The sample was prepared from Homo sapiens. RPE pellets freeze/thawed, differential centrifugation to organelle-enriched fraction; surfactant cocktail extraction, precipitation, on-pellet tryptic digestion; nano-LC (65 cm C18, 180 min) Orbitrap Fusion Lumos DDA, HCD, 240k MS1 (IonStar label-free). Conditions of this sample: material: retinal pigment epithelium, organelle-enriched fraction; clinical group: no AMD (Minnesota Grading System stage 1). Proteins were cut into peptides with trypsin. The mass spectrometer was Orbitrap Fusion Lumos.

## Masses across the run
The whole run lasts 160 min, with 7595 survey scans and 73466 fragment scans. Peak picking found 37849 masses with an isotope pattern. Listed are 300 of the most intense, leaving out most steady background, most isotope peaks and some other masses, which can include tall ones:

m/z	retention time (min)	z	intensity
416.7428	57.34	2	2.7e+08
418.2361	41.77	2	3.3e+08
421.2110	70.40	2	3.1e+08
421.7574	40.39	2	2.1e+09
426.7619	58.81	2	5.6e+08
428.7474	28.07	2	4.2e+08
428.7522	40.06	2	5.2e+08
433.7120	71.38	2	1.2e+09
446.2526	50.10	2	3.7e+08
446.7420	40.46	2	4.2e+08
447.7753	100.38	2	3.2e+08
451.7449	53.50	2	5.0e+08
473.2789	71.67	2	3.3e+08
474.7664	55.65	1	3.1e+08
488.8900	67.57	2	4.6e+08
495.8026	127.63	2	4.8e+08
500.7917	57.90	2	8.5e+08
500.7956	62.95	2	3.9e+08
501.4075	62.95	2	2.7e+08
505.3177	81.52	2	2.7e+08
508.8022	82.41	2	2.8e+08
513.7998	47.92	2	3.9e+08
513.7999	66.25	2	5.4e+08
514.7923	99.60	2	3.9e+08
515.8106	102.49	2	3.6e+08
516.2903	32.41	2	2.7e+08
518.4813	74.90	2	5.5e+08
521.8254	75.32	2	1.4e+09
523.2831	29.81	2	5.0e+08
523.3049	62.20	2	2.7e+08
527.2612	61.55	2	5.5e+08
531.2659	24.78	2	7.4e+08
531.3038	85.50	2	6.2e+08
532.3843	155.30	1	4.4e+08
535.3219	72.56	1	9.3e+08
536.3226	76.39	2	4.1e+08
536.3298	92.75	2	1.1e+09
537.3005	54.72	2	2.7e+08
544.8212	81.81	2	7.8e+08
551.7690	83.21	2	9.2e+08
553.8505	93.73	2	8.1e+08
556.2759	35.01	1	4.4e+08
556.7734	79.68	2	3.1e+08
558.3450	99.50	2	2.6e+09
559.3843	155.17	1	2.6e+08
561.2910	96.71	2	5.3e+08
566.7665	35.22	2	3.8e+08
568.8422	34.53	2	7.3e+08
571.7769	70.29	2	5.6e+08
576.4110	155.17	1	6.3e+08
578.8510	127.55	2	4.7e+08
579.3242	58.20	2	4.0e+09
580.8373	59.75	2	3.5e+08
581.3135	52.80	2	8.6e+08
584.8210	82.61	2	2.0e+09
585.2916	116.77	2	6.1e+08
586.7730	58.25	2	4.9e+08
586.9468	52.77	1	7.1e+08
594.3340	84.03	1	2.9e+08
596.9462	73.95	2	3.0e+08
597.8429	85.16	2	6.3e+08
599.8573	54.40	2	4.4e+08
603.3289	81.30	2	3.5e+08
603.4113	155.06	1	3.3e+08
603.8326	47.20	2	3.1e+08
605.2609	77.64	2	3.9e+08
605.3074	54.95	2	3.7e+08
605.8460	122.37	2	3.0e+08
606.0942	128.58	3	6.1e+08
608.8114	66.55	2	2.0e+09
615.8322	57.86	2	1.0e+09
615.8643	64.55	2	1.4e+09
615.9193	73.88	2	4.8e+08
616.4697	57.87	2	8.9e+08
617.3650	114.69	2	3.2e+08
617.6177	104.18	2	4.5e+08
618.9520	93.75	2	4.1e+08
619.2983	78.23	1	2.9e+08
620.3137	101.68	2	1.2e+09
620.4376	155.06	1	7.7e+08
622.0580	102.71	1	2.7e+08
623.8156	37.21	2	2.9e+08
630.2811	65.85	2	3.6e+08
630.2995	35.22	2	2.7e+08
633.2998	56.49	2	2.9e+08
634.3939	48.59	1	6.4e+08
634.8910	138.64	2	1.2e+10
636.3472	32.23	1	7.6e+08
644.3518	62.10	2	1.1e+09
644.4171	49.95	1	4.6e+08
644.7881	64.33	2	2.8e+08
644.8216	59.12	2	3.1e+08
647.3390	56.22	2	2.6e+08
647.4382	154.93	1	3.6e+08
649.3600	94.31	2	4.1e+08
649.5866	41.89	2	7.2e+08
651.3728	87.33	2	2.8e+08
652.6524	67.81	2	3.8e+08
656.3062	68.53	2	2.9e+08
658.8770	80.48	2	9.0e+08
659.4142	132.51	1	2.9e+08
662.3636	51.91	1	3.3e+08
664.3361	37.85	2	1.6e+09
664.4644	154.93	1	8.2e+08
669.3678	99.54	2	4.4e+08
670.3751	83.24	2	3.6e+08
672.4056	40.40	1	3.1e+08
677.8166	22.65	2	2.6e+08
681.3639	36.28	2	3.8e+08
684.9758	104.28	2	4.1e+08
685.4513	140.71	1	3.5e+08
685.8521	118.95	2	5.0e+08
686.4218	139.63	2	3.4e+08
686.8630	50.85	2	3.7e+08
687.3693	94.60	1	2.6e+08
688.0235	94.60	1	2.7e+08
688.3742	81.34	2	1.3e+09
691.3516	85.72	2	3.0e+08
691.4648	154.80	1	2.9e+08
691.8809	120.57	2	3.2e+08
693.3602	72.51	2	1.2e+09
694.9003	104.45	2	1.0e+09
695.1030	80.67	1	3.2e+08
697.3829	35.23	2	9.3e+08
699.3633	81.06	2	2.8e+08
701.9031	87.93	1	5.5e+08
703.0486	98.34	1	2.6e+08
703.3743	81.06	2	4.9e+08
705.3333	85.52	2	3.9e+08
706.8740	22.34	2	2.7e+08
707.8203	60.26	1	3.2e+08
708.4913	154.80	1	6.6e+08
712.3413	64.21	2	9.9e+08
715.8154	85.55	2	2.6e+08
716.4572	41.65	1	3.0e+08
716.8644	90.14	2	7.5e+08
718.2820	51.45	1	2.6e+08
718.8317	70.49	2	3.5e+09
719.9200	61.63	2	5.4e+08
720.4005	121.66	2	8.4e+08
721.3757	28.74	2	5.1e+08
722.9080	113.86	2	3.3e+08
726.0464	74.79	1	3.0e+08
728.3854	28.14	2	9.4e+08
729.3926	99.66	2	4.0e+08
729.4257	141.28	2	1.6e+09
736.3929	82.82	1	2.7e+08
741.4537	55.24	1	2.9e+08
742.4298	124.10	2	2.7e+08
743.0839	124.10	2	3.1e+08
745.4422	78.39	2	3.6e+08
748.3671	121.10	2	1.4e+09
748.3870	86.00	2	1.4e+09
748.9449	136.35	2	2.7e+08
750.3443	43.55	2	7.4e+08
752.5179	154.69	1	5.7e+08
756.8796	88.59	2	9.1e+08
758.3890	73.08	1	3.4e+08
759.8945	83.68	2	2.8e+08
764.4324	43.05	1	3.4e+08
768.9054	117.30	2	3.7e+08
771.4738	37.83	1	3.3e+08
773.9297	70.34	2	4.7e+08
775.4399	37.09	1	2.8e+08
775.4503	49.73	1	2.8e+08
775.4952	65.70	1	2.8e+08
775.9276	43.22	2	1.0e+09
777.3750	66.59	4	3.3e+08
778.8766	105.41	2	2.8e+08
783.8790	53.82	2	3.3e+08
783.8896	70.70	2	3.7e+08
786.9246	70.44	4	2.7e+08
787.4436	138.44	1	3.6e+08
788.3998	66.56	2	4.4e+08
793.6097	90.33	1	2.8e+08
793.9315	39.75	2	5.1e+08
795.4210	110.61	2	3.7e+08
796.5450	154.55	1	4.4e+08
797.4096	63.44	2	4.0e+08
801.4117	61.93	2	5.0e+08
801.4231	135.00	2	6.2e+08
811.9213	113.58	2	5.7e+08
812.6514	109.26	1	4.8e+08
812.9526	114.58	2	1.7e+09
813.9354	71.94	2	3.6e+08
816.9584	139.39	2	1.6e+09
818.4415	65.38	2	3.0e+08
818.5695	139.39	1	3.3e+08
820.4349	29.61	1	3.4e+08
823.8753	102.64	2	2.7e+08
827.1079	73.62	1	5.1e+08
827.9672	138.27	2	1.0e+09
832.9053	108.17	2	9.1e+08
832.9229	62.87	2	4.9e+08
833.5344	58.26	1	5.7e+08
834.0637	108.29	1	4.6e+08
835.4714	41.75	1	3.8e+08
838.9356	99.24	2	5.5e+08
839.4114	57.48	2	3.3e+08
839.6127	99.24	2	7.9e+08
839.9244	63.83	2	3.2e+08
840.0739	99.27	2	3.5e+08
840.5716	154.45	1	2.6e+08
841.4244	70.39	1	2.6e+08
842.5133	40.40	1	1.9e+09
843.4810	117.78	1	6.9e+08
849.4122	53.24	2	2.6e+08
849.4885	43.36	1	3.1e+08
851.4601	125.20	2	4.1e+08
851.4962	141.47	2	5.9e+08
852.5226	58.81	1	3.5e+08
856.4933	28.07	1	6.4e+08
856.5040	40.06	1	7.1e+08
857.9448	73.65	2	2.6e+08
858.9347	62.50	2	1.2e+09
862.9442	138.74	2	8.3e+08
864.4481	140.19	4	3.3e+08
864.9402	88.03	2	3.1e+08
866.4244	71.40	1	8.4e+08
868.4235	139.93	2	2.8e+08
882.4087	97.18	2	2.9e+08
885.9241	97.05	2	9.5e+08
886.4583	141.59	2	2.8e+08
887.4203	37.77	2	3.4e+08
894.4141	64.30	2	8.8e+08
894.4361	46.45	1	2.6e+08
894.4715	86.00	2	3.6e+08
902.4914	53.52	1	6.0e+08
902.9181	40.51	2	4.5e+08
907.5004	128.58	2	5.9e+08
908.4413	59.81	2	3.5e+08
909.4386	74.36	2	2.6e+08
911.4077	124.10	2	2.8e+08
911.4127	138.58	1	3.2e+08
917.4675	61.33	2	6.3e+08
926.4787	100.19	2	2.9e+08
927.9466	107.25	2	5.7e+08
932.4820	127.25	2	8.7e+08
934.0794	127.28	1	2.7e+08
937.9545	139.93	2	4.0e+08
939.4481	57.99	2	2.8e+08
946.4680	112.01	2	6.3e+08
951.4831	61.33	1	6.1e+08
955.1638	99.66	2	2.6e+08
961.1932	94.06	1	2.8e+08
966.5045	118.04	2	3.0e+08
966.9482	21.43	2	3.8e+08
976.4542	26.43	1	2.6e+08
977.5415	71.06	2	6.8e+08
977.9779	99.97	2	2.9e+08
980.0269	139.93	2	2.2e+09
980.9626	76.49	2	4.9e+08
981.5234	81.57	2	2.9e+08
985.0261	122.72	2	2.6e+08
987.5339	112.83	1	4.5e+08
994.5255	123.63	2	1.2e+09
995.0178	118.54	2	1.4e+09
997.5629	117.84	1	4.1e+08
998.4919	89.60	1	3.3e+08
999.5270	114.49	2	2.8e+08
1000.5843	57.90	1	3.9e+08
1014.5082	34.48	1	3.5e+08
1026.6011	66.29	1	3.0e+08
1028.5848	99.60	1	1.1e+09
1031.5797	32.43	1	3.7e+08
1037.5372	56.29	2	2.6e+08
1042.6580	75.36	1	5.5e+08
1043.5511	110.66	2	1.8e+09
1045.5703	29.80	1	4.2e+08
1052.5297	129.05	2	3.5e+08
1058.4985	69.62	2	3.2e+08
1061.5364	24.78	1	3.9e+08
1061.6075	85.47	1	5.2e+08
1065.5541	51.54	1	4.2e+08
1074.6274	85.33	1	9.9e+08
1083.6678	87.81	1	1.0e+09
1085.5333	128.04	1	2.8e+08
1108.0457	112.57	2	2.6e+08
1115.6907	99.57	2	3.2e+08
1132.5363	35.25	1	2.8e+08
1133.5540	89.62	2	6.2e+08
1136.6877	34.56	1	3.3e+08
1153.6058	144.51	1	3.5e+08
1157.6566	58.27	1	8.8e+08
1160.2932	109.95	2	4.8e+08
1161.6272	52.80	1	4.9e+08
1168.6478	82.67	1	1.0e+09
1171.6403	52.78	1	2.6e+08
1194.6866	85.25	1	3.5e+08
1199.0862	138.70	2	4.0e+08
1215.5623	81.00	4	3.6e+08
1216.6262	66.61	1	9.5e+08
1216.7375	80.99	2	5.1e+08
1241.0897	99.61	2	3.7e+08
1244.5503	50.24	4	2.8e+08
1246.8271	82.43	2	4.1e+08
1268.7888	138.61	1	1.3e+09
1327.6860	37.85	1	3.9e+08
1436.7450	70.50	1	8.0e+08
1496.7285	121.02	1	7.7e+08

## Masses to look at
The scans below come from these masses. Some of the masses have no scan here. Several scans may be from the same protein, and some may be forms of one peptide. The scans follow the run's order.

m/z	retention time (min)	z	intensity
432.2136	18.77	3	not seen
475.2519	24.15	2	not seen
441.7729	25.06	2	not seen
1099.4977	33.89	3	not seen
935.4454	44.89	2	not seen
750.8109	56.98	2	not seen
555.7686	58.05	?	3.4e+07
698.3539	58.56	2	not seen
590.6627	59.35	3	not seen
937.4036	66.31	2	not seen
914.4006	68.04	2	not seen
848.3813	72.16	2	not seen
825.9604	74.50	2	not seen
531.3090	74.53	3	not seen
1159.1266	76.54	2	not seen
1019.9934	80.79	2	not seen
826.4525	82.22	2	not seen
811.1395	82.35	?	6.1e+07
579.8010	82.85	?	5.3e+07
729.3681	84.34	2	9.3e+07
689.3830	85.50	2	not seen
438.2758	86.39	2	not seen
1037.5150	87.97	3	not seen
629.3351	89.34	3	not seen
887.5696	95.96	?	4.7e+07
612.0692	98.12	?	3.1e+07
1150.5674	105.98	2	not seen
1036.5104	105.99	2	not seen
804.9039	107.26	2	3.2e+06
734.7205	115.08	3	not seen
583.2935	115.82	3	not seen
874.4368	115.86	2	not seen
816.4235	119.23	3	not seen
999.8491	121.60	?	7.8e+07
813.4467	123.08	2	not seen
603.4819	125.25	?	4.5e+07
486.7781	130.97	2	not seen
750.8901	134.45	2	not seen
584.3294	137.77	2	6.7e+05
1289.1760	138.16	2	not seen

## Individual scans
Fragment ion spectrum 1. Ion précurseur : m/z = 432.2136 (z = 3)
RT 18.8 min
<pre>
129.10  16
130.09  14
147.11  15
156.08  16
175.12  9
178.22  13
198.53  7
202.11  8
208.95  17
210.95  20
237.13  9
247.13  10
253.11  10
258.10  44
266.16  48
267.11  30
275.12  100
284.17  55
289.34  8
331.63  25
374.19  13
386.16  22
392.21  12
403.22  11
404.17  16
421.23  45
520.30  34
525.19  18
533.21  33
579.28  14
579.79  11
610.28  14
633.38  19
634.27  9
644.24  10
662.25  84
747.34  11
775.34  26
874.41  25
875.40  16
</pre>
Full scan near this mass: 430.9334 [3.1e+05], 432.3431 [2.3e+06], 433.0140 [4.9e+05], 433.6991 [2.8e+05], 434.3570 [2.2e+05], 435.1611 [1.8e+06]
Explained peaks: 147.11 y1 +K; 284.17 y2 +H; 421.23 y3 +H; 520.30 y4 +V; 633.38 y5 +I; 579.28 y9²⁺; 275.12 b2 +HH; 404.17 b3 +E; 533.21 b4 +E; 267.11 b4²⁺; 662.25 b5 +E; 331.63 b5²⁺; 775.34 b6 +I; 874.41 b7 +V; 129.10 y1-H2O; 130.09 y1-NH3; 266.16 y2-H2O; 403.22 y3-H2O; 386.16 b3-H2O; 644.24 b5-H2O; 247.13 a2; 747.34 a6; 237.13 internal VH; 374.19 internal VHH; 525.19 internal HEEE
Proposed sequence: HHEEEIVHHK - 99%
Protein: ATPase inhibitor, mitochondrial (ATP5IF1, Q9UII2)

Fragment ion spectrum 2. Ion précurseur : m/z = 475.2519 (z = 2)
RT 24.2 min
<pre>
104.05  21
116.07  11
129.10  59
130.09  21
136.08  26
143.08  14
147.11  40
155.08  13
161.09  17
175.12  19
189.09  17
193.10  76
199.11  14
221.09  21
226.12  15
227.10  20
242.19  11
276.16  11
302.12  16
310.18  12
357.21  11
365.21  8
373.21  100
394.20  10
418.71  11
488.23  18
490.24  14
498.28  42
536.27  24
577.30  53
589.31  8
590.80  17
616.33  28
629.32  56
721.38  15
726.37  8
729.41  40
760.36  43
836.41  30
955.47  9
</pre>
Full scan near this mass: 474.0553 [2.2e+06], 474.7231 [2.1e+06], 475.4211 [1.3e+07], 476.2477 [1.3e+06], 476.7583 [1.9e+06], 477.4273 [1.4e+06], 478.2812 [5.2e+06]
Explained peaks: 147.11 y1 +K; 276.16 y2 +E; 373.21 y3 +P; 488.23 y4 +D; 616.33 y5 +K; 729.41 y6 +L; 365.21 y6²⁺; 221.09 b2 +GY; 577.30 b5 +LKD; 129.10 y1-H2O; 130.09 y1-NH3; 193.10 a2; 199.11 internal PE-CO; 227.10 internal PE; 242.19 internal LK; 357.21 internal LKD; 136.08 imm Y
Proposed sequence: GYLKDPEK - 99%
Protein: Long-chain-fatty-acid--CoA ligase 5 (ACSL5, Q9ULC5)

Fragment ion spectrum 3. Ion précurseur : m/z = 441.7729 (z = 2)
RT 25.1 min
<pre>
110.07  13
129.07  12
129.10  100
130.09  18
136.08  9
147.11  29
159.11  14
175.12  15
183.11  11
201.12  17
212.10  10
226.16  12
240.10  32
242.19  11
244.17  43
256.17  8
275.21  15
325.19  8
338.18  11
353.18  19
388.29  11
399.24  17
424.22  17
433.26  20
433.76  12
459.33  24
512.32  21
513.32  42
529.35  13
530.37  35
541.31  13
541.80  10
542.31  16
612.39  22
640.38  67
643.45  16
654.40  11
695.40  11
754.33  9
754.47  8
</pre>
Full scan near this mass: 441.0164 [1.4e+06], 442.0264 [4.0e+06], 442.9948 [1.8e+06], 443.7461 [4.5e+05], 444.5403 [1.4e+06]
Explained peaks: 147.11 y1 +K; 275.21 y2 +K; 388.29 y3 +L; 459.33 y4 +A; 530.37 y5 +A; 643.45 y6 +L; 240.10 b2 +(pyro)-EQ; 353.18 b3 +L; 424.22 b4 +A; 129.10 y1-H2O; 130.09 y1-NH3; 754.47 y7-NH3; 212.10 a2; 325.19 a3; 433.26 precursor-NH3²⁺; 256.17 internal LAA
Proposed sequence: (pyro)-EQLAALKK - 75%
Protein: ATPase inhibitor, mitochondrial (ATP5IF1, Q9UII2), if the peptide is right

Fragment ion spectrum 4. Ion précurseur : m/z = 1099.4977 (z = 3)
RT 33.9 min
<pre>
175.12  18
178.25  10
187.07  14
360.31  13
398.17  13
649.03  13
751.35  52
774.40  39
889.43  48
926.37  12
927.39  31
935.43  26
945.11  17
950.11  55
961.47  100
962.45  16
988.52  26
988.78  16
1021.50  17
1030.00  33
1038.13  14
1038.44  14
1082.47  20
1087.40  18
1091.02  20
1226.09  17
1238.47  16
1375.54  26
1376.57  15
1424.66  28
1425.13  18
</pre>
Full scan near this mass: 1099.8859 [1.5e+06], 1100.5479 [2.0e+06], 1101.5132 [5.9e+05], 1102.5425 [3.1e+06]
Explained peaks: 175.12 y1 +R; 774.40 y7; 889.43 y8 +D; 961.47 y18²⁺; 1030.00 y19²⁺ +H; 1226.09 y22²⁺ +TYQ; 1424.66 y26²⁺; 187.07 b2 +GE; 1238.47 b11; 1375.54 b12 +H; 398.17 internal DPGQ
Proposed sequence: GEFDPGQDTYQHPPKDSSGQHVDVSPTSQR - 90%
Protein: Aconitate hydratase, mitochondrial (ACO2, Q99798)

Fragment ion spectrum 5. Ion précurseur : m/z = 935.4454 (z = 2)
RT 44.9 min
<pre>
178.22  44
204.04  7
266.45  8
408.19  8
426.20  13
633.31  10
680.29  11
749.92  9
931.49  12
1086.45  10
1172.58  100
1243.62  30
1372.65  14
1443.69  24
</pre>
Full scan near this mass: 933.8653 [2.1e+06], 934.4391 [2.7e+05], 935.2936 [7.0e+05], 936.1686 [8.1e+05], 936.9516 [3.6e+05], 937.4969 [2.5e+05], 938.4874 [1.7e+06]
Explained peaks: 633.31 y6; 931.49 y9 +AQV; 1172.58 y12 +PGS; 1243.62 y13 +A; 1372.65 y14 +E; 1443.69 y15 +A; 680.29 b9-H2O; 426.20 internal PGAAE
Proposed sequence: GGSPGAAEAPGSAQVAGLC(cam)GR - 90%
Protein: Amyloid beta precursor like protein 1 (APLP1, P51693)

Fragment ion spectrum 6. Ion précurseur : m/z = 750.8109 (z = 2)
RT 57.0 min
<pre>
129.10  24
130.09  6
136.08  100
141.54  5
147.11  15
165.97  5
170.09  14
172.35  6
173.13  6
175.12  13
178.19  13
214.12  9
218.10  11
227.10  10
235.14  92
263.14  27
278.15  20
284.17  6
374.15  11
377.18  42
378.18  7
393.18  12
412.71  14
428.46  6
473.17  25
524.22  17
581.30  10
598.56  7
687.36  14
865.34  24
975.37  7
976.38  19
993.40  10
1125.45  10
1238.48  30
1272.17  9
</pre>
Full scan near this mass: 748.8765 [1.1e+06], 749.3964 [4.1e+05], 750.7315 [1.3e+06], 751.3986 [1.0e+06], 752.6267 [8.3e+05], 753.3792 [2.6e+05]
Explained peaks: 147.11 y1 +K; 278.15 y2 +M; 393.18 y3 +D; 524.22 y4 +M; 865.34 y7 +DPE; 993.40 y8 +Q; 1238.48 y10 +NM; 263.14 b2 +YV; 377.18 b3 +N; 129.10 y1-H2O; 130.09 y1-NH3; 975.37 y8-H2O; 976.38 y8-NH3; 235.14 a2; 214.12 internal VN; 227.10 internal PE; 374.15 internal NMQ; 473.17 internal DPEM; 136.08 imm Y
Proposed sequence: YVNMQDPEMDMK - 99%
Protein: NADH dehydrogenase [ubiquinone] iron-sulfur protein 8, mitochondrial (NDUFS8, O00217)

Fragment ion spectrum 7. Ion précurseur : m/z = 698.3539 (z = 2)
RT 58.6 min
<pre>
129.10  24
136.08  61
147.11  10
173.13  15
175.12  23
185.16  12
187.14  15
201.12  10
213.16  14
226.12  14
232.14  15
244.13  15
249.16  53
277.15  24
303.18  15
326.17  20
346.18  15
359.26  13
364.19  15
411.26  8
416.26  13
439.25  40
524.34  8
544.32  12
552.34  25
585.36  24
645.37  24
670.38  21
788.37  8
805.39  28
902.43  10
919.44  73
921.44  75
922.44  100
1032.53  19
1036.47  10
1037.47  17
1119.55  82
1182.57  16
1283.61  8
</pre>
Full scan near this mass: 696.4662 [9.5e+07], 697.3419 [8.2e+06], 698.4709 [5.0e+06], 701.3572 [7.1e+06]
Explained peaks: 175.12 y1 +R; 232.14 y2 +G; 303.18 y3 +A; 416.26 y4 +L; 544.32 y5 +Q; 645.37 y6 +T; 805.39 y7 +C(cam); 919.44 y8 +N; 1032.53 y9 +L; 1119.55 y10 +S; 277.15 b2 +LY; 364.19 b3 +S; 788.37 y7-NH3; 902.43 y8-NH3; 346.18 b3-H2O; 249.16 a2; 173.13 internal SL-CO; 201.12 internal SL; 136.08 imm Y
Proposed sequence: LYSLNC(cam)TQLAGR - 99%
Protein: Intermembrane lipid transfer protein VPS13D (VPS13D, Q5THJ4)

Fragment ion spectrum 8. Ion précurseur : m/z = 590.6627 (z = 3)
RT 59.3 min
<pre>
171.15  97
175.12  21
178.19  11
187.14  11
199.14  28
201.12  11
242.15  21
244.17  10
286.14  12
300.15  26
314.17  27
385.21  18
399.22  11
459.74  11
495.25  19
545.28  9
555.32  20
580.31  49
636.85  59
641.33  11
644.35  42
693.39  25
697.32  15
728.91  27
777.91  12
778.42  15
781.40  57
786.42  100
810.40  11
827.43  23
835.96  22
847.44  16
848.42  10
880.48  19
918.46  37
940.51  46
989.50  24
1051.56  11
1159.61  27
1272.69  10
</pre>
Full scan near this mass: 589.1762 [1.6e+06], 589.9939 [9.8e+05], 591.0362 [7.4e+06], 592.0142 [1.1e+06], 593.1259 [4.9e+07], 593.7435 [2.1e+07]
Explained peaks: 175.12 y1 +R; 644.35 y6; 781.40 y7 +H; 918.46 y8 +H; 459.74 y8²⁺; 989.50 y9 +A; 495.25 y9²⁺; 1159.61 y11 +GL; 580.31 y11²⁺; 1272.69 y12 +L; 636.85 y12²⁺; 693.39 y13²⁺ +I; 728.91 y14²⁺ +A; 786.42 y15²⁺ +D; 835.96 y16²⁺ +V; 199.14 b2 +VV; 314.17 b3 +D; 385.21 b4 +A; 777.91 y15-NH3²⁺; 171.15 a2; 242.15 internal QL; 286.14 internal VDA; 300.15 internal DAI; 399.22 internal VDAI; 778.42 y15-NH3²⁺ M+1
Proposed sequence: VVDAILGLAHHGNGQLR - 99%
Protein: Probable cysteine--tRNA ligase, mitochondrial (CARS2, Q9HA77)

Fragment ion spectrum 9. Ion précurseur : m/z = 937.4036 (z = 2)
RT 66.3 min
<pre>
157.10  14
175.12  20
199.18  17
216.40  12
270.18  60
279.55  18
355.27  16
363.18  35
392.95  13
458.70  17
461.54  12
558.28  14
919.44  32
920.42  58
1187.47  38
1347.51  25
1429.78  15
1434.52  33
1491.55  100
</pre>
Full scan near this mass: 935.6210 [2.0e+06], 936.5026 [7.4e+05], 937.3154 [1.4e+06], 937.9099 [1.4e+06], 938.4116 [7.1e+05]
Explained peaks: 175.12 y1 +R; 363.18 y3 +MG; 1187.47 y10; 1347.51 y11 +C(cam); 1434.52 y12 +S; 1491.55 y13 +G; 157.10 b2 +VG; 270.18 b3 +L
Proposed sequence: VGLIGSC(cam)TNS(fo)SYEDMGR - 35%; or VGLIGSC(cam)TNSS(fo)YEDMGR - 35%; or VGLIGSC(cam)T(fo)NSSYEDMGR - 15%
Too few site-determining ions to place the modification firmly.
Protein: Aconitate hydratase, mitochondrial (ACO2, Q99798)

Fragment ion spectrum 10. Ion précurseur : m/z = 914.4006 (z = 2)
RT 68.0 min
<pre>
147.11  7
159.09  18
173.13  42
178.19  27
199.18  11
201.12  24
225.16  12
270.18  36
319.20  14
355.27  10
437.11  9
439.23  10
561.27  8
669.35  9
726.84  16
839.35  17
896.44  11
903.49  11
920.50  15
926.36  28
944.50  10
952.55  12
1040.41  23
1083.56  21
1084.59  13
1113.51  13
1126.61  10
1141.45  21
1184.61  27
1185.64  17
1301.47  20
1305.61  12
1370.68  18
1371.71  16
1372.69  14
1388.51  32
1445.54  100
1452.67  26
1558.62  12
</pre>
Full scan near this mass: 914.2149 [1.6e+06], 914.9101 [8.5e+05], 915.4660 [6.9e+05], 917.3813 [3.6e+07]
Explained peaks: 839.35 y7; 926.36 y8 +S; 1040.41 y9 +N; 1141.45 y10 +T; 1301.47 y11 +C(cam); 1388.51 y12 +S; 1445.54 y13 +G; 1558.62 y14 +I; 270.18 b3 +VGL; 669.35 b7-H2O
Proposed sequence: VGLIGSC(cam)TNSSYED(-h2o)MGR - 55%; or VGLIGSC(cam)TNSS(-h2o)YEDMGR - 20%; or VGLIGSC(cam)TNSSYE(-h2o)DMGR - 5%
Too few site-determining ions to place the modification firmly.
Protein: Aconitate hydratase, mitochondrial (ACO2, Q99798)

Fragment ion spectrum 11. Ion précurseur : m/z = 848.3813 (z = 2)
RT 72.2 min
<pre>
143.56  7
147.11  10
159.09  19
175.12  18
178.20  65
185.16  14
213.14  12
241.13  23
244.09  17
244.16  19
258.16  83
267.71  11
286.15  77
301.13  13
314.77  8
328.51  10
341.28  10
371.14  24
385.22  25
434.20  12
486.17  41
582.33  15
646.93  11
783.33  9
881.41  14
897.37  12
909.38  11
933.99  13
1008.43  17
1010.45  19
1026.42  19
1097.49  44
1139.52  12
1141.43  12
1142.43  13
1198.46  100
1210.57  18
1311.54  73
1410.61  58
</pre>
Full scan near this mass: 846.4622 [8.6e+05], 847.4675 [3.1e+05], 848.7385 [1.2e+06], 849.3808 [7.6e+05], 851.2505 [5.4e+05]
Explained peaks: 175.12 y1 +R; 434.20 y4 +GS(fo)S; 783.33 y7 +YGE; 897.37 y8 +N; 1026.42 y9 +E; 1141.43 y10 +D; 1198.46 y11 +G; 1311.54 y12 +I; 1410.61 y13 +V; 286.15 b2 +WV; 385.22 b3 +V; 258.16 a2; 244.09 internal EN; 159.09 imm W
Proposed sequence: WVVIGDENYGEGS(fo)SR - 45%; or WVVIGDENYGEGSS(fo)R - 45%
Too few site-determining ions to place the modification firmly.
Protein: Aconitate hydratase, mitochondrial (ACO2, Q99798)

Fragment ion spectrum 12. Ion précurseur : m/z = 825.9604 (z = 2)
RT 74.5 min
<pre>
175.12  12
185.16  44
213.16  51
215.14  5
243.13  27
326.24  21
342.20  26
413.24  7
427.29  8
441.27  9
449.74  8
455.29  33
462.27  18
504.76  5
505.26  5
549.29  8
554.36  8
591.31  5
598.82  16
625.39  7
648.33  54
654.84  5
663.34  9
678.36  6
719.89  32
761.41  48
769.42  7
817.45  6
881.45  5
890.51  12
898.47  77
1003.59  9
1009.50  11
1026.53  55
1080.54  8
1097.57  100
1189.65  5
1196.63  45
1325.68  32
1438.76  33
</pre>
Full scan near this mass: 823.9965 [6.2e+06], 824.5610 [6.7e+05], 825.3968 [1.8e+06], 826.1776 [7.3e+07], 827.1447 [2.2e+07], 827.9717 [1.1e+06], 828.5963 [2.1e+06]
Explained peaks: 175.12 y1 +R; 462.27 y4 +STV; 591.31 y5 +E; 648.33 y6 +G; 761.41 y7 +L; 898.47 y8 +H; 449.74 y8²⁺; 1026.53 y9 +Q; 1097.57 y10 +A; 549.29 y10²⁺; 1196.63 y11 +V; 598.82 y11²⁺; 1325.68 y12 +E; 663.34 y12²⁺; 1438.76 y13 +L; 719.89 y13²⁺; 769.42 y14²⁺ +V; 213.16 b2 +LV; 326.24 b3 +L; 455.29 b4 +E; 554.36 b5 +V; 625.39 b6 +A; 890.51 b8 +QH; 1003.59 b9 +L; 1189.65 b11 +GE; 881.45 y8-NH3; 1009.50 y9-NH3; 504.76 y9-H2O²⁺; 1080.54 y10-NH3; 185.16 a2; 427.29 a4; 817.45 precursor-NH3²⁺; 215.14 internal LE-CO; 243.13 internal LE; 342.20 internal VLE; 413.24 internal LEVA; 441.27 internal VLEV; 505.26 y9-H2O²⁺ M+1
Proposed sequence: LVLEVAQHLGESTVR - 99%
Protein: ATP synthase F(1) complex subunit beta, mitochondrial (ATP5F1B, P06576)

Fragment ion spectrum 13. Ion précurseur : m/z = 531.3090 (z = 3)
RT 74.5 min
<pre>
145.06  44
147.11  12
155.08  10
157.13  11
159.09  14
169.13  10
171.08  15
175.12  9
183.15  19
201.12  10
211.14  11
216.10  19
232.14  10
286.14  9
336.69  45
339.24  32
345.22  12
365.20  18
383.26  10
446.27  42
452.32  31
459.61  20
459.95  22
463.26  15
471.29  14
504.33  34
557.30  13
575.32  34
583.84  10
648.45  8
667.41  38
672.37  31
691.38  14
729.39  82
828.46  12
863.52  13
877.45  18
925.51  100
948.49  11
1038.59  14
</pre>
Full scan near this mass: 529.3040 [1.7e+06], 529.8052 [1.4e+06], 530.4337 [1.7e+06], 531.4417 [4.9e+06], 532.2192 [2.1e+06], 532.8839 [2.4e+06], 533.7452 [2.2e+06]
Explained peaks: 175.12 y1 +R; 232.14 y2 +G; 345.22 y3 +L; 446.27 y4 +T; 575.32 y5 +E; 672.37 y6 +P; 336.69 y6²⁺; 729.39 y7 +G; 365.20 y7²⁺; 828.46 y8 +V; 925.51 y9 +P; 463.26 y9²⁺; 1038.59 y10 +I; 583.84 y11²⁺ +K; 459.61 y13³⁺ +PI; 145.06 b2 +SG; 216.10 b3 +A; 667.41 b7; 557.30 y5-H2O; 155.08 internal GP; 183.15 internal PI-CO; 211.14 internal PI; 339.24 internal PIK; 452.32 internal PIKI; 648.45 internal PIKIPV; 459.95 y13³⁺ M+1
Proposed sequence: SGAPIKIPVGPETLGR - 99%
Protein: ATP synthase F(1) complex subunit beta, mitochondrial (ATP5F1B, P06576)

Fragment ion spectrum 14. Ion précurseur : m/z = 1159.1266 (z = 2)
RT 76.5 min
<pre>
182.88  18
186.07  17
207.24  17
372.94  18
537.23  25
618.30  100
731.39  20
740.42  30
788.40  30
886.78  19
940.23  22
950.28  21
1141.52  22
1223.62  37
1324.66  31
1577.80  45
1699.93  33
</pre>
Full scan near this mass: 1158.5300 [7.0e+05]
Explained peaks: 618.30 y6; 731.39 y7 +L; 788.40 y8 +G; 1223.62 y12; 1324.66 y13 +T; 1577.80 y16 +GPV; 740.42 b7; 1699.93 b17
Proposed sequence: ILGSLQQGPVTGHQLGLPTEGSK - 60%
Protein: Patatin-like phospholipase domain-containing protein 7 (PNPLA7, Q6ZV29), if the peptide is right

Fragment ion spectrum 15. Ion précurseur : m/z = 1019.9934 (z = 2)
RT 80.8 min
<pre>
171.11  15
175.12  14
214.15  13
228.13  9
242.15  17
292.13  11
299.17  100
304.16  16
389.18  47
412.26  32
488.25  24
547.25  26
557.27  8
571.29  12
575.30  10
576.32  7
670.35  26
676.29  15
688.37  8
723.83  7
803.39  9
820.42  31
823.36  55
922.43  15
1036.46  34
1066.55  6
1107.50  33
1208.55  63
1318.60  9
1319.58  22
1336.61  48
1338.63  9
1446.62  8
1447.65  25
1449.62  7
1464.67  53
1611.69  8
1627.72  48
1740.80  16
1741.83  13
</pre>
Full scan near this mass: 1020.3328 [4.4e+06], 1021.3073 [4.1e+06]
Explained peaks: 175.12 y1 +R; 304.16 y2 +E; 547.25 y4 +NE; 676.29 y5 +E; 823.36 y6 +F; 922.43 y7 +V; 1036.46 y8 +N; 1107.50 y9 +A; 1208.55 y10 +T; 1336.61 y11 +Q; 1464.67 y12 +Q; 1627.72 y13 +Y; 1740.80 y14 +L; 171.11 b2 +AV; 299.17 b3 +Q; 412.26 b4 +L; 1318.60 y11-H2O; 1319.58 y11-NH3; 1447.65 y12-NH3; 723.83 y12-H2O²⁺; 214.15 internal QL-CO; 228.13 internal VQ; 242.15 internal QL; 292.13 internal YQ
Proposed sequence: AVQLYQQTANVFENEER - 99%
Protein: Gamma-soluble NSF attachment protein (NAPG, Q99747)

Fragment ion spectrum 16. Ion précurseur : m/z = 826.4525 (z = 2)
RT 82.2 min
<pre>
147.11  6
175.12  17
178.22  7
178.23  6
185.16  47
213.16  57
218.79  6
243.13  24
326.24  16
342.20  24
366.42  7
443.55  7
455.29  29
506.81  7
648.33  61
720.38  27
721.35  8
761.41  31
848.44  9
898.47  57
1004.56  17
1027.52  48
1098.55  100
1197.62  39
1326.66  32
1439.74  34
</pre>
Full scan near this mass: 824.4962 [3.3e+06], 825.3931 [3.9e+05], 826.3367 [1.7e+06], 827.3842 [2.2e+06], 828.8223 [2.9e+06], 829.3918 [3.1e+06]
Relative to scan 12, this peptide measures about 0.98 Da heavier. Shared peaks include that scan's b2, b3, b4, y1, y6, y7 and y8. Moved by the same mass: scan 12's y9 to 1027.52, y10 to 1098.55, y11 to 1197.62, y12 to 1326.66, y13 to 1439.74.
Explained peaks: 175.12 y1 +R; 648.33 y6; 761.41 y7 +L; 898.47 y8 +H; 1027.52 y9 +Q(deam); 1098.55 y10 +A; 1197.62 y11 +V; 1326.66 y12 +E; 1439.74 y13 +L; 720.38 y13²⁺; 213.16 b2 +LV; 326.24 b3 +L; 455.29 b4 +E; 185.16 a2; 243.13 internal LE; 342.20 internal VLE
Proposed sequence: LVLEVAQ(deam)HLGESTVR - 99%
Protein: ATP synthase F(1) complex subunit beta, mitochondrial (ATP5F1B, P06576)

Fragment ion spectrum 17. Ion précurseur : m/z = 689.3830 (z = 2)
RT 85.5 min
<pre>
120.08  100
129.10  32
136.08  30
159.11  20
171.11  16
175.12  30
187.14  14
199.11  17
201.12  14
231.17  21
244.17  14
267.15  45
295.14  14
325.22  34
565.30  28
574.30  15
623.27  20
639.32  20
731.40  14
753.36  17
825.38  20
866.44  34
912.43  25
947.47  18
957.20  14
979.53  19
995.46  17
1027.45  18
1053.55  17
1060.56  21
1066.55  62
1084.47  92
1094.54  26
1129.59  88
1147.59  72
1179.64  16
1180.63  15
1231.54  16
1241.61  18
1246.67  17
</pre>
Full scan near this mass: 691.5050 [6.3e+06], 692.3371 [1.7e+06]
Explained peaks: 231.17 y2 +VI; 1053.55 y10; 325.22 b3 +KPV; 947.47 b9; 1060.56 b10 +L; 1147.59 b11 +S; 574.30 b11²⁺; 1246.67 b12 +V; 1129.59 b11-H2O; 565.30 b11-H2O²⁺
Proposed sequence: KPVPPSPEDLSVI - 80%
Protein: Long-chain-fatty-acid--CoA ligase 5 (ACSL5, Q9ULC5), if the peptide is right

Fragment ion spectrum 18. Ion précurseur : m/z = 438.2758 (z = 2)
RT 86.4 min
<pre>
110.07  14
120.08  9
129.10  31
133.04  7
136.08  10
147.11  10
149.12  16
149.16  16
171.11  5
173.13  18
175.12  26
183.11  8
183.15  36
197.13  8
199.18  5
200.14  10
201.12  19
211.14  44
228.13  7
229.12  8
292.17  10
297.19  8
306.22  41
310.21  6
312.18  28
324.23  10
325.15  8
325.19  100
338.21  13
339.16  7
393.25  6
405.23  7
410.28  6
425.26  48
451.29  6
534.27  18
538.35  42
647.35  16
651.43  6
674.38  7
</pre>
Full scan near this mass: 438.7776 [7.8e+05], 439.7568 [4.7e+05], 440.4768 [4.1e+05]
Explained peaks: 175.12 y1 +R; 312.18 y2 +H; 425.26 y3 +L; 538.35 y4 +L; 651.43 y5 +I; 338.21 b3 +(pyro)-QLI; 451.29 b4 +L; 197.13 a2; 310.21 a3; 110.07 imm H
Proposed sequence: (pyro)-QLILLHR - 99%
Protein: Patatin-like phospholipase domain-containing protein 7 (PNPLA7, Q6ZV29)

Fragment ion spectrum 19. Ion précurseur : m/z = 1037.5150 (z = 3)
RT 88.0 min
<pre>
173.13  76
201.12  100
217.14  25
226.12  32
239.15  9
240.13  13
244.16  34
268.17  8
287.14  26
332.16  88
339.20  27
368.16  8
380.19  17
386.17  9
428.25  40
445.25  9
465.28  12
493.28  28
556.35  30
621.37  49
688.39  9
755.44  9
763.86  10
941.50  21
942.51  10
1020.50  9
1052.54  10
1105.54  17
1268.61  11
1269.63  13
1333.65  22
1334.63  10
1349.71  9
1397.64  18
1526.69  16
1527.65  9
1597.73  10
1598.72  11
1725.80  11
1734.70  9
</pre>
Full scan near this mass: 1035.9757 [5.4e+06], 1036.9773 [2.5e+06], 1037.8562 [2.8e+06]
Explained peaks: 428.25 y4; 556.35 y5 +K; 755.44 y7 +AQ; 941.50 y9 +GE; 1269.63 y12 +EAQ; 1333.65 y24²⁺; 201.12 b2 +TV; 332.16 b3 +M; 445.25 b4 +I; 1052.54 y10-NH3; 1105.54 b20-NH3²⁺; 173.13 a2; 226.12 internal PQ; 268.17 internal IPG; 339.20 internal PQL; 380.19 internal PGPQ; 386.17 internal EAQG; 493.28 internal PGPQL; 621.37 internal PGPQLK
Proposed sequence: TVMIPGPQLKPEEEYEEAQGEAQKPQLA - 90%
Protein: Large ribosomal subunit protein mL45 (MRPL45, Q9BRJ2)

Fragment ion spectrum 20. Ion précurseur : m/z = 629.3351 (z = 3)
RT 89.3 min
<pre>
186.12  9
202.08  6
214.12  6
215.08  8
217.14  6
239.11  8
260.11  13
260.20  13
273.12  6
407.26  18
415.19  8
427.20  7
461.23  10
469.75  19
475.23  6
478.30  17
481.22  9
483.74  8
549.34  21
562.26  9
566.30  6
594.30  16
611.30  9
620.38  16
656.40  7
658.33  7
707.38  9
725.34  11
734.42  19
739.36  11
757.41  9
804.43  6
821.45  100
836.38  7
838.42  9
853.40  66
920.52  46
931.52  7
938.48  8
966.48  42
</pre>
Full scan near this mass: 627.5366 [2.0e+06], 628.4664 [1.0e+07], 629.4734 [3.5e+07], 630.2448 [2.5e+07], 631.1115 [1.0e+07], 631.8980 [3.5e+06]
Explained peaks: 260.20 y2 +LK; 407.26 y3 +F; 478.30 y4 +A; 549.34 y5 +A; 620.38 y6 +A; 734.42 y7 +N; 821.45 y8 +S; 920.52 y9 +V; 757.41 y14²⁺; 260.11 b3 +GAM; 739.36 b7; 853.40 b8 +N; 427.20 b8²⁺; 966.48 b9 +I; 483.74 b9²⁺; 804.43 y8-NH3; 836.38 b8-NH3; 475.23 b9-NH3²⁺; 938.48 a9; 202.08 internal SN; 214.12 internal AAA; 239.11 internal TH; 273.12 internal SNA; 481.22 internal THQN
Proposed sequence: GAMITHQNIVSNAAAFLK - 99%
Protein: Long-chain-fatty-acid--CoA ligase 5 (ACSL5, Q9ULC5)

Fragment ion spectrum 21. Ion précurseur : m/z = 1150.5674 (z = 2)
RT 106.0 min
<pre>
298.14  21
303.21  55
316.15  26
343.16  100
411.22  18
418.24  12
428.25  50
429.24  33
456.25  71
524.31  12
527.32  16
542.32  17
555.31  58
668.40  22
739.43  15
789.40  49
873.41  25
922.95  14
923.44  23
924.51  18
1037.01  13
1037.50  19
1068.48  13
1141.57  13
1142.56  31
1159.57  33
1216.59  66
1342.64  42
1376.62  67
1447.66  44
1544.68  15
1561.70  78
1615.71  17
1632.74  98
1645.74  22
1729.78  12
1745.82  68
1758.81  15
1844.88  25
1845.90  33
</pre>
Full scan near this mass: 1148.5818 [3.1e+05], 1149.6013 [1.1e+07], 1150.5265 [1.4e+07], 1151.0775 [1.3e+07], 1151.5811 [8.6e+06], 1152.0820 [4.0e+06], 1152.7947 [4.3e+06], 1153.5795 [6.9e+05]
Explained peaks: 303.21 y2 +RK; 418.24 y3 +D; 789.40 y6 +GQW; 1159.57 y9 +PC(cam)I; 1216.59 y10 +G; 1376.62 y11 +C(cam); 1447.66 y12 +A; 1561.70 y13 +N; 1632.74 y14 +A; 1745.82 y15 +L; 873.41 y15²⁺; 1844.88 y16 +V; 922.95 y16²⁺; 343.16 b4; 456.25 b5 +I; 555.31 b6 +V; 668.40 b7 +L; 739.43 b8 +A; 924.51 b10 +NA; 1141.57 b12 +C(cam)G; 1544.68 y13-NH3; 1615.71 y14-NH3; 428.25 a5; 527.32 a6; 923.44 y16²⁺ M+1; 1845.90 y16 M+1
Proposed sequence: DLGGIVLANAC(cam)GPC(cam)IGQWDRK - 99%
Protein: Aconitate hydratase, mitochondrial (ACO2, Q99798)

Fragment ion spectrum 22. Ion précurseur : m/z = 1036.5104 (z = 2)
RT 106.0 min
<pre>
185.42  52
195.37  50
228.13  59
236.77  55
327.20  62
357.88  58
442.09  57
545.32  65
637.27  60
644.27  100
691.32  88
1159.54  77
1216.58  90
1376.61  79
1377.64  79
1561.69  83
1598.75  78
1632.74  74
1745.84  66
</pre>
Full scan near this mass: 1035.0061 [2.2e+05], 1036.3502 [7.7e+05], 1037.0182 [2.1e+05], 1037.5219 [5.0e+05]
Against scan 21, this peptide measures about 228.11 Da lighter. The peaks in common include scan 21's y10, y11, y13, y14 and y15. Shifted by that mass: that scan's b5 to 228.13 (b3 here), b6 to 327.20 (b4 here).
Explained peaks: 1216.58 y10; 1376.61 y11 +C(cam); 1561.69 y13 +NA; 1632.74 y14 +A; 1745.84 y15 +L; 228.13 b3 +GGI; 327.20 b4 +V
Proposed sequence: GGIVLANAC(cam)GPC(cam)IGQWDRK - 90%
Protein: Aconitate hydratase, mitochondrial (ACO2, Q99798)

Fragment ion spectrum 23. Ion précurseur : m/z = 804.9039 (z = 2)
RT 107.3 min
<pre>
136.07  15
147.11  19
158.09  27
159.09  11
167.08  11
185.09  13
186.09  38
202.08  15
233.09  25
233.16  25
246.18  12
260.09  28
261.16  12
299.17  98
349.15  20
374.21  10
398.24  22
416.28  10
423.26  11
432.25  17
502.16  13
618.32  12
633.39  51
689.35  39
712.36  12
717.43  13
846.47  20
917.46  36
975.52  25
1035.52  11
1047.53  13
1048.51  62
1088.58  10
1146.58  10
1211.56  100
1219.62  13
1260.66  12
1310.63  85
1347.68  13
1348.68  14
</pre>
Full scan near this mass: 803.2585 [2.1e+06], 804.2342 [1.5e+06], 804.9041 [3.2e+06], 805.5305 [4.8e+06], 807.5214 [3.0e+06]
Explained peaks: 147.11 y1 +K; 432.25 y3 +RE; 618.32 y5 +AD; 689.35 y6 +A; 917.46 y8 +ID; 1048.51 y9 +M; 1211.56 y10 +Y; 1310.63 y11 +V; 712.36 y12²⁺ +I; 186.09 b2 +NA; 299.17 b3 +I; 398.24 b4 +V; 158.09 a2; 136.07 imm Y
Proposed sequence: NAIVYMIDAADREK - 99%
Protein: ADP-ribosylation factor-like protein 8B (ARL8B, Q9NVJ2)

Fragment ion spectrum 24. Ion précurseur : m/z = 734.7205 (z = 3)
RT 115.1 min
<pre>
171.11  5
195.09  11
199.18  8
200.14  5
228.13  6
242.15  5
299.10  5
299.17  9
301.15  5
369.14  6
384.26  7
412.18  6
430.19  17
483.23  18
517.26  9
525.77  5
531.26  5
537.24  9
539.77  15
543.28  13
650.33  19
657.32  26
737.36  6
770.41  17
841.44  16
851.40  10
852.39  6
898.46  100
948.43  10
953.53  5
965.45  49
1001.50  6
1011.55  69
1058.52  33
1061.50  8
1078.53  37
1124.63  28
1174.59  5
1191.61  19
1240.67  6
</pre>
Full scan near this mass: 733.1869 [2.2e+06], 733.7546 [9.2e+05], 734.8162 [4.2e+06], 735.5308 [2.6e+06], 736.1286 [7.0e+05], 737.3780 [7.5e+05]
Explained peaks: 301.15 y3 +N(-nh3)GK; 430.19 y4 +E; 543.28 y5 +I; 657.32 y6 +N; 770.41 y7 +I; 841.44 y8 +A; 898.46 y9 +G; 1011.55 y10 +I; 1124.63 y11 +L; 195.09 b2 +GH; 537.24 b5 +LDN; 650.33 b6 +I; 737.36 b7 +S; 851.40 b8 +N; 965.45 b9 +N; 483.23 b9²⁺; 1078.53 b10 +L; 539.77 b10²⁺; 1191.61 b11 +L; 412.18 y4-H2O; 948.43 b9-NH3; 1061.50 b10-NH3; 531.26 b10-NH3²⁺; 1174.59 b11-NH3; 171.11 internal IG; 200.14 internal NI-CO; 228.13 internal NI; 242.15 internal IGA; 299.17 internal AIN
Proposed sequence: GHLDNISNNLLIGAINIEN(-nh3)GK - 75%
Protein: Aconitate hydratase, mitochondrial (ACO2, Q99798), if the peptide is right

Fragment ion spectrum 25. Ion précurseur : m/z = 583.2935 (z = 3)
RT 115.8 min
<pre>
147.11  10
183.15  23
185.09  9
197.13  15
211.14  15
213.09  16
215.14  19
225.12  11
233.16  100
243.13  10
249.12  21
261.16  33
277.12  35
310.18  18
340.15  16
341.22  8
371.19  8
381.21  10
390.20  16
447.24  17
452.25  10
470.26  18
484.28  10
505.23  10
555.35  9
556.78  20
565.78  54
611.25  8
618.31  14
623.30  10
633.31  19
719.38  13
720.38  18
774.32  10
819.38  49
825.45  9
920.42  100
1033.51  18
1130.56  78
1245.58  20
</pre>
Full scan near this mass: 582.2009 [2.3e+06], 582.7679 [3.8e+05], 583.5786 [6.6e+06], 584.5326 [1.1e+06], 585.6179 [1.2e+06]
Explained peaks: 147.11 y1 +K; 310.18 y2 +Y; 447.24 y3 +H; 633.31 y4 +W; 819.38 y6 +GE; 920.42 y7 +T; 1033.51 y8 +L; 1130.56 y9 +P; 565.78 y9²⁺; 1245.58 y10 +D; 623.30 y10²⁺; 261.16 b2 +LF; 390.20 b3 +E; 618.31 b5 +LD; 556.78 y9-H2O²⁺; 233.16 a2; 183.15 internal PL-CO; 185.09 internal DP-CO; 197.13 internal LT-H2O; 211.14 internal PL; 213.09 internal DP; 215.14 internal LT; 225.12 internal EL-H2O; 243.13 internal EL; 249.12 internal FE-CO; 277.12 internal FE; 505.23 internal FELD
Proposed sequence: LFELDPLTGEWHYK - 99%
Protein: Oxysterol-binding protein-related protein 8 (OSBPL8, Q9BZF1)

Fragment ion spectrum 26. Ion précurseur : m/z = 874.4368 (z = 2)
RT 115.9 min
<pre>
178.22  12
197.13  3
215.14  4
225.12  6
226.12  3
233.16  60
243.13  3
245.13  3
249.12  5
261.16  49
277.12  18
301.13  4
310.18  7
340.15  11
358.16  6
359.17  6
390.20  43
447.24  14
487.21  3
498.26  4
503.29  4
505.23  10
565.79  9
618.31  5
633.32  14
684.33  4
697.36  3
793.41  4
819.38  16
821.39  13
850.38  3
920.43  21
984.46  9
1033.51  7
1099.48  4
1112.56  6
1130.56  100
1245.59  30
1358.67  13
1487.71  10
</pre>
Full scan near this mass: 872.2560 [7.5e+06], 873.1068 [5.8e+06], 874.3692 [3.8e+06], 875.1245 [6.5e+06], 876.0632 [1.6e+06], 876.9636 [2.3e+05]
The same neutral mass as scan 25, in a different charge state and at about the same time. Recurring here: scan 25's y3, y4, y6, y7, y8, y9, y9²⁺ and y10.
Explained peaks: 310.18 y2 +YK; 447.24 y3 +H; 633.32 y4 +W; 819.38 y6 +GE; 920.43 y7 +T; 1033.51 y8 +L; 1130.56 y9 +P; 565.79 y9²⁺; 1245.59 y10 +D; 1358.67 y11 +L; 1487.71 y12 +E; 261.16 b2 +LF; 390.20 b3 +E; 503.29 b4 +L; 618.31 b5 +D; 1112.56 y9-H2O; 697.36 b6-H2O; 233.16 a2; 197.13 internal LT-H2O; 215.14 internal LT; 225.12 internal EL-H2O; 243.13 internal EL; 249.12 internal FE-CO; 277.12 internal FE; 301.13 internal HY; 340.15 internal ELD-H2O; 358.16 internal ELD; 487.21 internal WHY; 498.26 internal PLTGE; 505.23 internal FELD; 684.33 internal PLTGEW
Proposed sequence: LFELDPLTGEWHYK - 99%
Protein: Oxysterol-binding protein-related protein 8 (OSBPL8, Q9BZF1)

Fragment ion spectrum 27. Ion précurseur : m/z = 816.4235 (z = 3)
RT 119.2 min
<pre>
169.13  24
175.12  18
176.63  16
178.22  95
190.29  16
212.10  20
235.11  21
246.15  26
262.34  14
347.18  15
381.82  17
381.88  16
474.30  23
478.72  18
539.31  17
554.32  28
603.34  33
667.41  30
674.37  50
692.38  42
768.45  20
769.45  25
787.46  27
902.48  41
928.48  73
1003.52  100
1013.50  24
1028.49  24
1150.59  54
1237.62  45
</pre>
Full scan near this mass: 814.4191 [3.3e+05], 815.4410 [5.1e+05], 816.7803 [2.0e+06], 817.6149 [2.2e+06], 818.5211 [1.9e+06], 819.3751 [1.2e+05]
Explained peaks: 175.12 y1 +R; 474.30 y4 +IVS; 603.34 y5 +E; 674.37 y6 +A; 787.46 y7 +L; 902.48 y8 +D; 1003.52 y9 +T; 1150.59 y10 +F; 1237.62 y11 +S; 554.32 b6; 667.41 b7 +L; 768.45 b8 +T; 928.48 b9 +C(cam); 769.45 y7-H2O; 212.10 internal PN
Proposed sequence: KPASAVLTC(cam)PNASFTDLAEIVSR - 99%
Protein: Patatin-like phospholipase domain-containing protein 7 (PNPLA7, Q6ZV29)

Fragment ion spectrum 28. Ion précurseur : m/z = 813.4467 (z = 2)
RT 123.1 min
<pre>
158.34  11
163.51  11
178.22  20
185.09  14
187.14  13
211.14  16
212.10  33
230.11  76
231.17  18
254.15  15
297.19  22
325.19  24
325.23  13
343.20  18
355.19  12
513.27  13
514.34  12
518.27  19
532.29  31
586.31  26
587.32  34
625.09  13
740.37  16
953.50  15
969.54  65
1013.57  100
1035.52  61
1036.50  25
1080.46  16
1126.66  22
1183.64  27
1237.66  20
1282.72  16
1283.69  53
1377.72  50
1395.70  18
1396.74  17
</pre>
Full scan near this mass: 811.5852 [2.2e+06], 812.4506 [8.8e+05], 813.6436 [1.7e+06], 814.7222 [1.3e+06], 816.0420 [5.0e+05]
Explained peaks: 231.17 y2 +VL; 1283.69 y12; 230.11 b3 +GAT; 343.20 b4 +I; 740.37 b7 +PYH; 1237.66 b12; 212.10 b3-H2O; 325.19 b4-H2O; 1377.72 b14-H2O
Proposed sequence: GATIPYHPSLSLGTVL - 90%
Protein: Poly(rC)-binding protein 4 (PCBP4, P57723)

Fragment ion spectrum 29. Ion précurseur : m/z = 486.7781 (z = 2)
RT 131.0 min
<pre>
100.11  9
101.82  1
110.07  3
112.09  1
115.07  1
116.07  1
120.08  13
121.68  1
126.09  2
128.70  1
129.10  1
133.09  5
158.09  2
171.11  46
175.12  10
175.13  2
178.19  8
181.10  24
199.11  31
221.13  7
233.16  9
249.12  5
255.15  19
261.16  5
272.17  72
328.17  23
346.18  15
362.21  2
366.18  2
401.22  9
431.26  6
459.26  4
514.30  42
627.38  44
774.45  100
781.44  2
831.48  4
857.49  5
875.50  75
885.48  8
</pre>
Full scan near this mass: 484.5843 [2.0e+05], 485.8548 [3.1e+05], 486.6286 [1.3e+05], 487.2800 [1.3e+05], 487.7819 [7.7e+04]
Explained peaks: 175.12 y1 +R; 272.17 y2 +P; 401.22 y3 +E; 514.30 y4 +L; 627.38 y5 +I; 774.45 y6 +F; 875.50 y7 +T; 199.11 b2 +PT; 346.18 b3 +F; 459.26 b4 +I; 158.09 y1-NH3; 255.15 y2-NH3; 857.49 y7-H2O; 181.10 b2-H2O; 328.17 b3-H2O; 171.11 a2; 431.26 a4; 221.13 internal TF-CO; 233.16 internal FI-CO; 249.12 internal TF; 261.16 internal FI; 362.21 internal TFI; 112.09 imm R-NH3; 120.08 imm F
Proposed sequence: PTFILEPR - 99%
Protein: Oxysterol-binding protein-related protein 8 (OSBPL8, Q9BZF1)

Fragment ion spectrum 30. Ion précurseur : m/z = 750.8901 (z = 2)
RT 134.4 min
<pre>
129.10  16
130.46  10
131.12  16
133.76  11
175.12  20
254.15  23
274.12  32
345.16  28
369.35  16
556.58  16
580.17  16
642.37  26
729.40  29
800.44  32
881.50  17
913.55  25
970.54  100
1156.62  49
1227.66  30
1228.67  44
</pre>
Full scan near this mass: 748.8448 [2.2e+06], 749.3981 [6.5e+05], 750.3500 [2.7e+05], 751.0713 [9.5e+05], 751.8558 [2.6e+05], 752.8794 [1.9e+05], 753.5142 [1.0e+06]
Explained peaks: 175.12 y1 +R; 642.37 y5; 729.40 y6 +S; 800.44 y7 +A; 970.54 y9 +GL; 1156.62 y10 +W; 1227.66 y11 +A; 274.12 b2 +LC(cam); 345.16 b3 +A; 1228.67 y11 M+1
Proposed sequence: LC(cam)AWGLASWPLAR - 99%
Protein: Protein O-mannosyl-transferase 2 (POMT2, Q9UKY4)

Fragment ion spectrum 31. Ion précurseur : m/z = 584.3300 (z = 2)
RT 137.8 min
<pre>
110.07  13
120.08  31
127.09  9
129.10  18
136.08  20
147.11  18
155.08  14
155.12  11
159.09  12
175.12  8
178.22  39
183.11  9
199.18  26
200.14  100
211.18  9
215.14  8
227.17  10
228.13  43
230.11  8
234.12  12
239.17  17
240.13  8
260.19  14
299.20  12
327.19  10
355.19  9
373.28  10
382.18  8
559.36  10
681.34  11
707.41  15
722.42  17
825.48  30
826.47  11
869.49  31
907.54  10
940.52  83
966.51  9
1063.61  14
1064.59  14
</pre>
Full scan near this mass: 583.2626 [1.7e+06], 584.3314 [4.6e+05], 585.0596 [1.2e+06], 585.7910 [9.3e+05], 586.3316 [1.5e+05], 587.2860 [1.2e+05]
Explained peaks: 147.11 y1 +K; 260.19 y2 +L; 373.28 y3 +I; 559.36 y4 +W; 722.42 y5 +Y; 869.49 y6 +F; 940.52 y7 +A; 228.13 b2 +NL; 129.10 y1-H2O; 200.14 a2; 199.18 internal IL-CO; 227.17 internal IL; 382.18 internal AFY; 120.08 imm F; 136.08 imm Y; 159.09 imm W
Proposed sequence: NLAFYWILK - 99%
Protein: Retinoid-inducible serine carboxypeptidase (SCPEP1, Q9HB40)

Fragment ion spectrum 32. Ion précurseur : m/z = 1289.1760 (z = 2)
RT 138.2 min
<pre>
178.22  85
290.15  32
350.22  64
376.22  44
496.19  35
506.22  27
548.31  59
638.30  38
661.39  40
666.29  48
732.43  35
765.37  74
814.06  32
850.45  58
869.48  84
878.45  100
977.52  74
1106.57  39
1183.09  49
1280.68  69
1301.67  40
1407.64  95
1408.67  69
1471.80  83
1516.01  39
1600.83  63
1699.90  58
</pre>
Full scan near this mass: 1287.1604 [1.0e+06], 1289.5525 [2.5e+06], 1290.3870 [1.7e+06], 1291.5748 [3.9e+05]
Explained peaks: 376.22 y3 +TQK; 548.31 y5 +TA; 661.39 y6 +I; 732.43 y7 +A; 869.48 y8 +H; 1301.67 y12; 1471.80 y14 +GL; 1600.83 y15 +E; 1699.90 y16 +V; 850.45 y16²⁺; 1183.09 y22²⁺; 350.22 b3 +VIH; 765.37 b7; 878.45 b8 +I; 977.52 b9 +V; 1106.57 b10 +E; 1280.68 precursor-NH3²⁺; 496.19 internal HD(-h2o)NF
Proposed sequence: VIHD(-h2o)NFGIVEGLMTTVHAITATQK - 85%
Protein: Glyceraldehyde-3-phosphate dehydrogenase (GAPDH, P04406)

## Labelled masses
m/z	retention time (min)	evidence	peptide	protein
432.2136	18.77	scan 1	HHEEEIVHHK	ATP5IF1
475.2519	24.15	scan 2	GYLKDPEK	ACSL5
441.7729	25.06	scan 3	(pyro)-EQLAALKK (uncertain)	ATP5IF1, if the peptide is right
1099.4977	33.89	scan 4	GEFDPGQDTYQHPPKDSSGQHVDVSPTSQR	ACO2
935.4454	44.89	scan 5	GGSPGAAEAPGSAQVAGLC(cam)GR	APLP1
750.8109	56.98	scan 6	YVNMQDPEMDMK	NDUFS8
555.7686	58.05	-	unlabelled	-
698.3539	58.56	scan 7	LYSLNC(cam)TQLAGR	VPS13D
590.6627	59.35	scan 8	VVDAILGLAHHGNGQLR	CARS2
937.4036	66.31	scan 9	VGLIGSC(cam)TNS(fo)SYEDMGR (site uncertain)	ACO2
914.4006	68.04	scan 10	VGLIGSC(cam)TNSSYED(-h2o)MGR (site uncertain)	ACO2
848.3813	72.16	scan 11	WVVIGDENYGEGS(fo)SR (site uncertain)	ACO2
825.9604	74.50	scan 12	LVLEVAQHLGESTVR	ATP5F1B
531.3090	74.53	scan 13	SGAPIKIPVGPETLGR	ATP5F1B
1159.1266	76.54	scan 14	ILGSLQQGPVTGHQLGLPTEGSK (uncertain)	PNPLA7, if the peptide is right
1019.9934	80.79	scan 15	AVQLYQQTANVFENEER	NAPG
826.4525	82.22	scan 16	LVLEVAQ(deam)HLGESTVR	ATP5F1B
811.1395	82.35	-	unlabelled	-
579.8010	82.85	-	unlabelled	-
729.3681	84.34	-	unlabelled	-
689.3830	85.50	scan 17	KPVPPSPEDLSVI (uncertain)	ACSL5, if the peptide is right
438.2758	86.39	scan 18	(pyro)-QLILLHR	PNPLA7
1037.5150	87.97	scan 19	TVMIPGPQLKPEEEYEEAQGEAQKPQLA	MRPL45
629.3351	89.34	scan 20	GAMITHQNIVSNAAAFLK	ACSL5
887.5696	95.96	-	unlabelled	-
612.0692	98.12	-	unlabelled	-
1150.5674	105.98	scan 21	DLGGIVLANAC(cam)GPC(cam)IGQWDRK	ACO2
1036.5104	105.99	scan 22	GGIVLANAC(cam)GPC(cam)IGQWDRK	ACO2
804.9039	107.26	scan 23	NAIVYMIDAADREK	ARL8B
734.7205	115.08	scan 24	GHLDNISNNLLIGAINIEN(-nh3)GK (uncertain)	ACO2, if the peptide is right
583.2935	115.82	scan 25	LFELDPLTGEWHYK	OSBPL8
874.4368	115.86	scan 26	LFELDPLTGEWHYK	OSBPL8
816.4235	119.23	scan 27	KPASAVLTC(cam)PNASFTDLAEIVSR	PNPLA7
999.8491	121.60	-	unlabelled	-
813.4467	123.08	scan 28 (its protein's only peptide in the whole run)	GATIPYHPSLSLGTVL	PCBP4 (rests on one peptide)
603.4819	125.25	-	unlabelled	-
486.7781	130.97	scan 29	PTFILEPR	OSBPL8
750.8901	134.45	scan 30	LC(cam)AWGLASWPLAR	POMT2
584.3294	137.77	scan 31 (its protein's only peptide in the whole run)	NLAFYWILK	SCPEP1 (rests on one peptide)
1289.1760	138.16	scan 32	VIHD(-h2o)NFGIVEGLMTTVHAITATQK	GAPDH

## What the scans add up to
- Scans 2 and 20: 2 peptides of Long-chain-fatty-acid--CoA ligase 5 (ACSL5, Q9ULC5). These scans cover residues 270-287 and 503-510 of its 683 residues. Scan 17 may belong here too.
- Scans 4, 9, 10, 11, 21 and 22: 5 peptides of Aconitate hydratase, mitochondrial (ACO2, Q99798). These scans cover residues 379-395, 438-458, 535-564 and 657-671 of its 780 residues. Scan 24 may belong here too.
- Scans 12, 13 and 16: 2 peptides of ATP synthase F(1) complex subunit beta, mitochondrial (ATP5F1B, P06576). These scans cover residues 95-109 and 128-143 of its 529 residues.
- Scans 18 and 27: 2 peptides of Patatin-like phospholipase domain-containing protein 7 (PNPLA7, Q6ZV29). These scans cover residues 850-856 and 1223-1245 of its 1317 residues. Scan 14 may belong here too.
- Scans 25, 26 and 29: 2 peptides of Oxysterol-binding protein-related protein 8 (OSBPL8, Q9BZF1). These scans cover residues 426-433 and 731-744 of its 889 residues.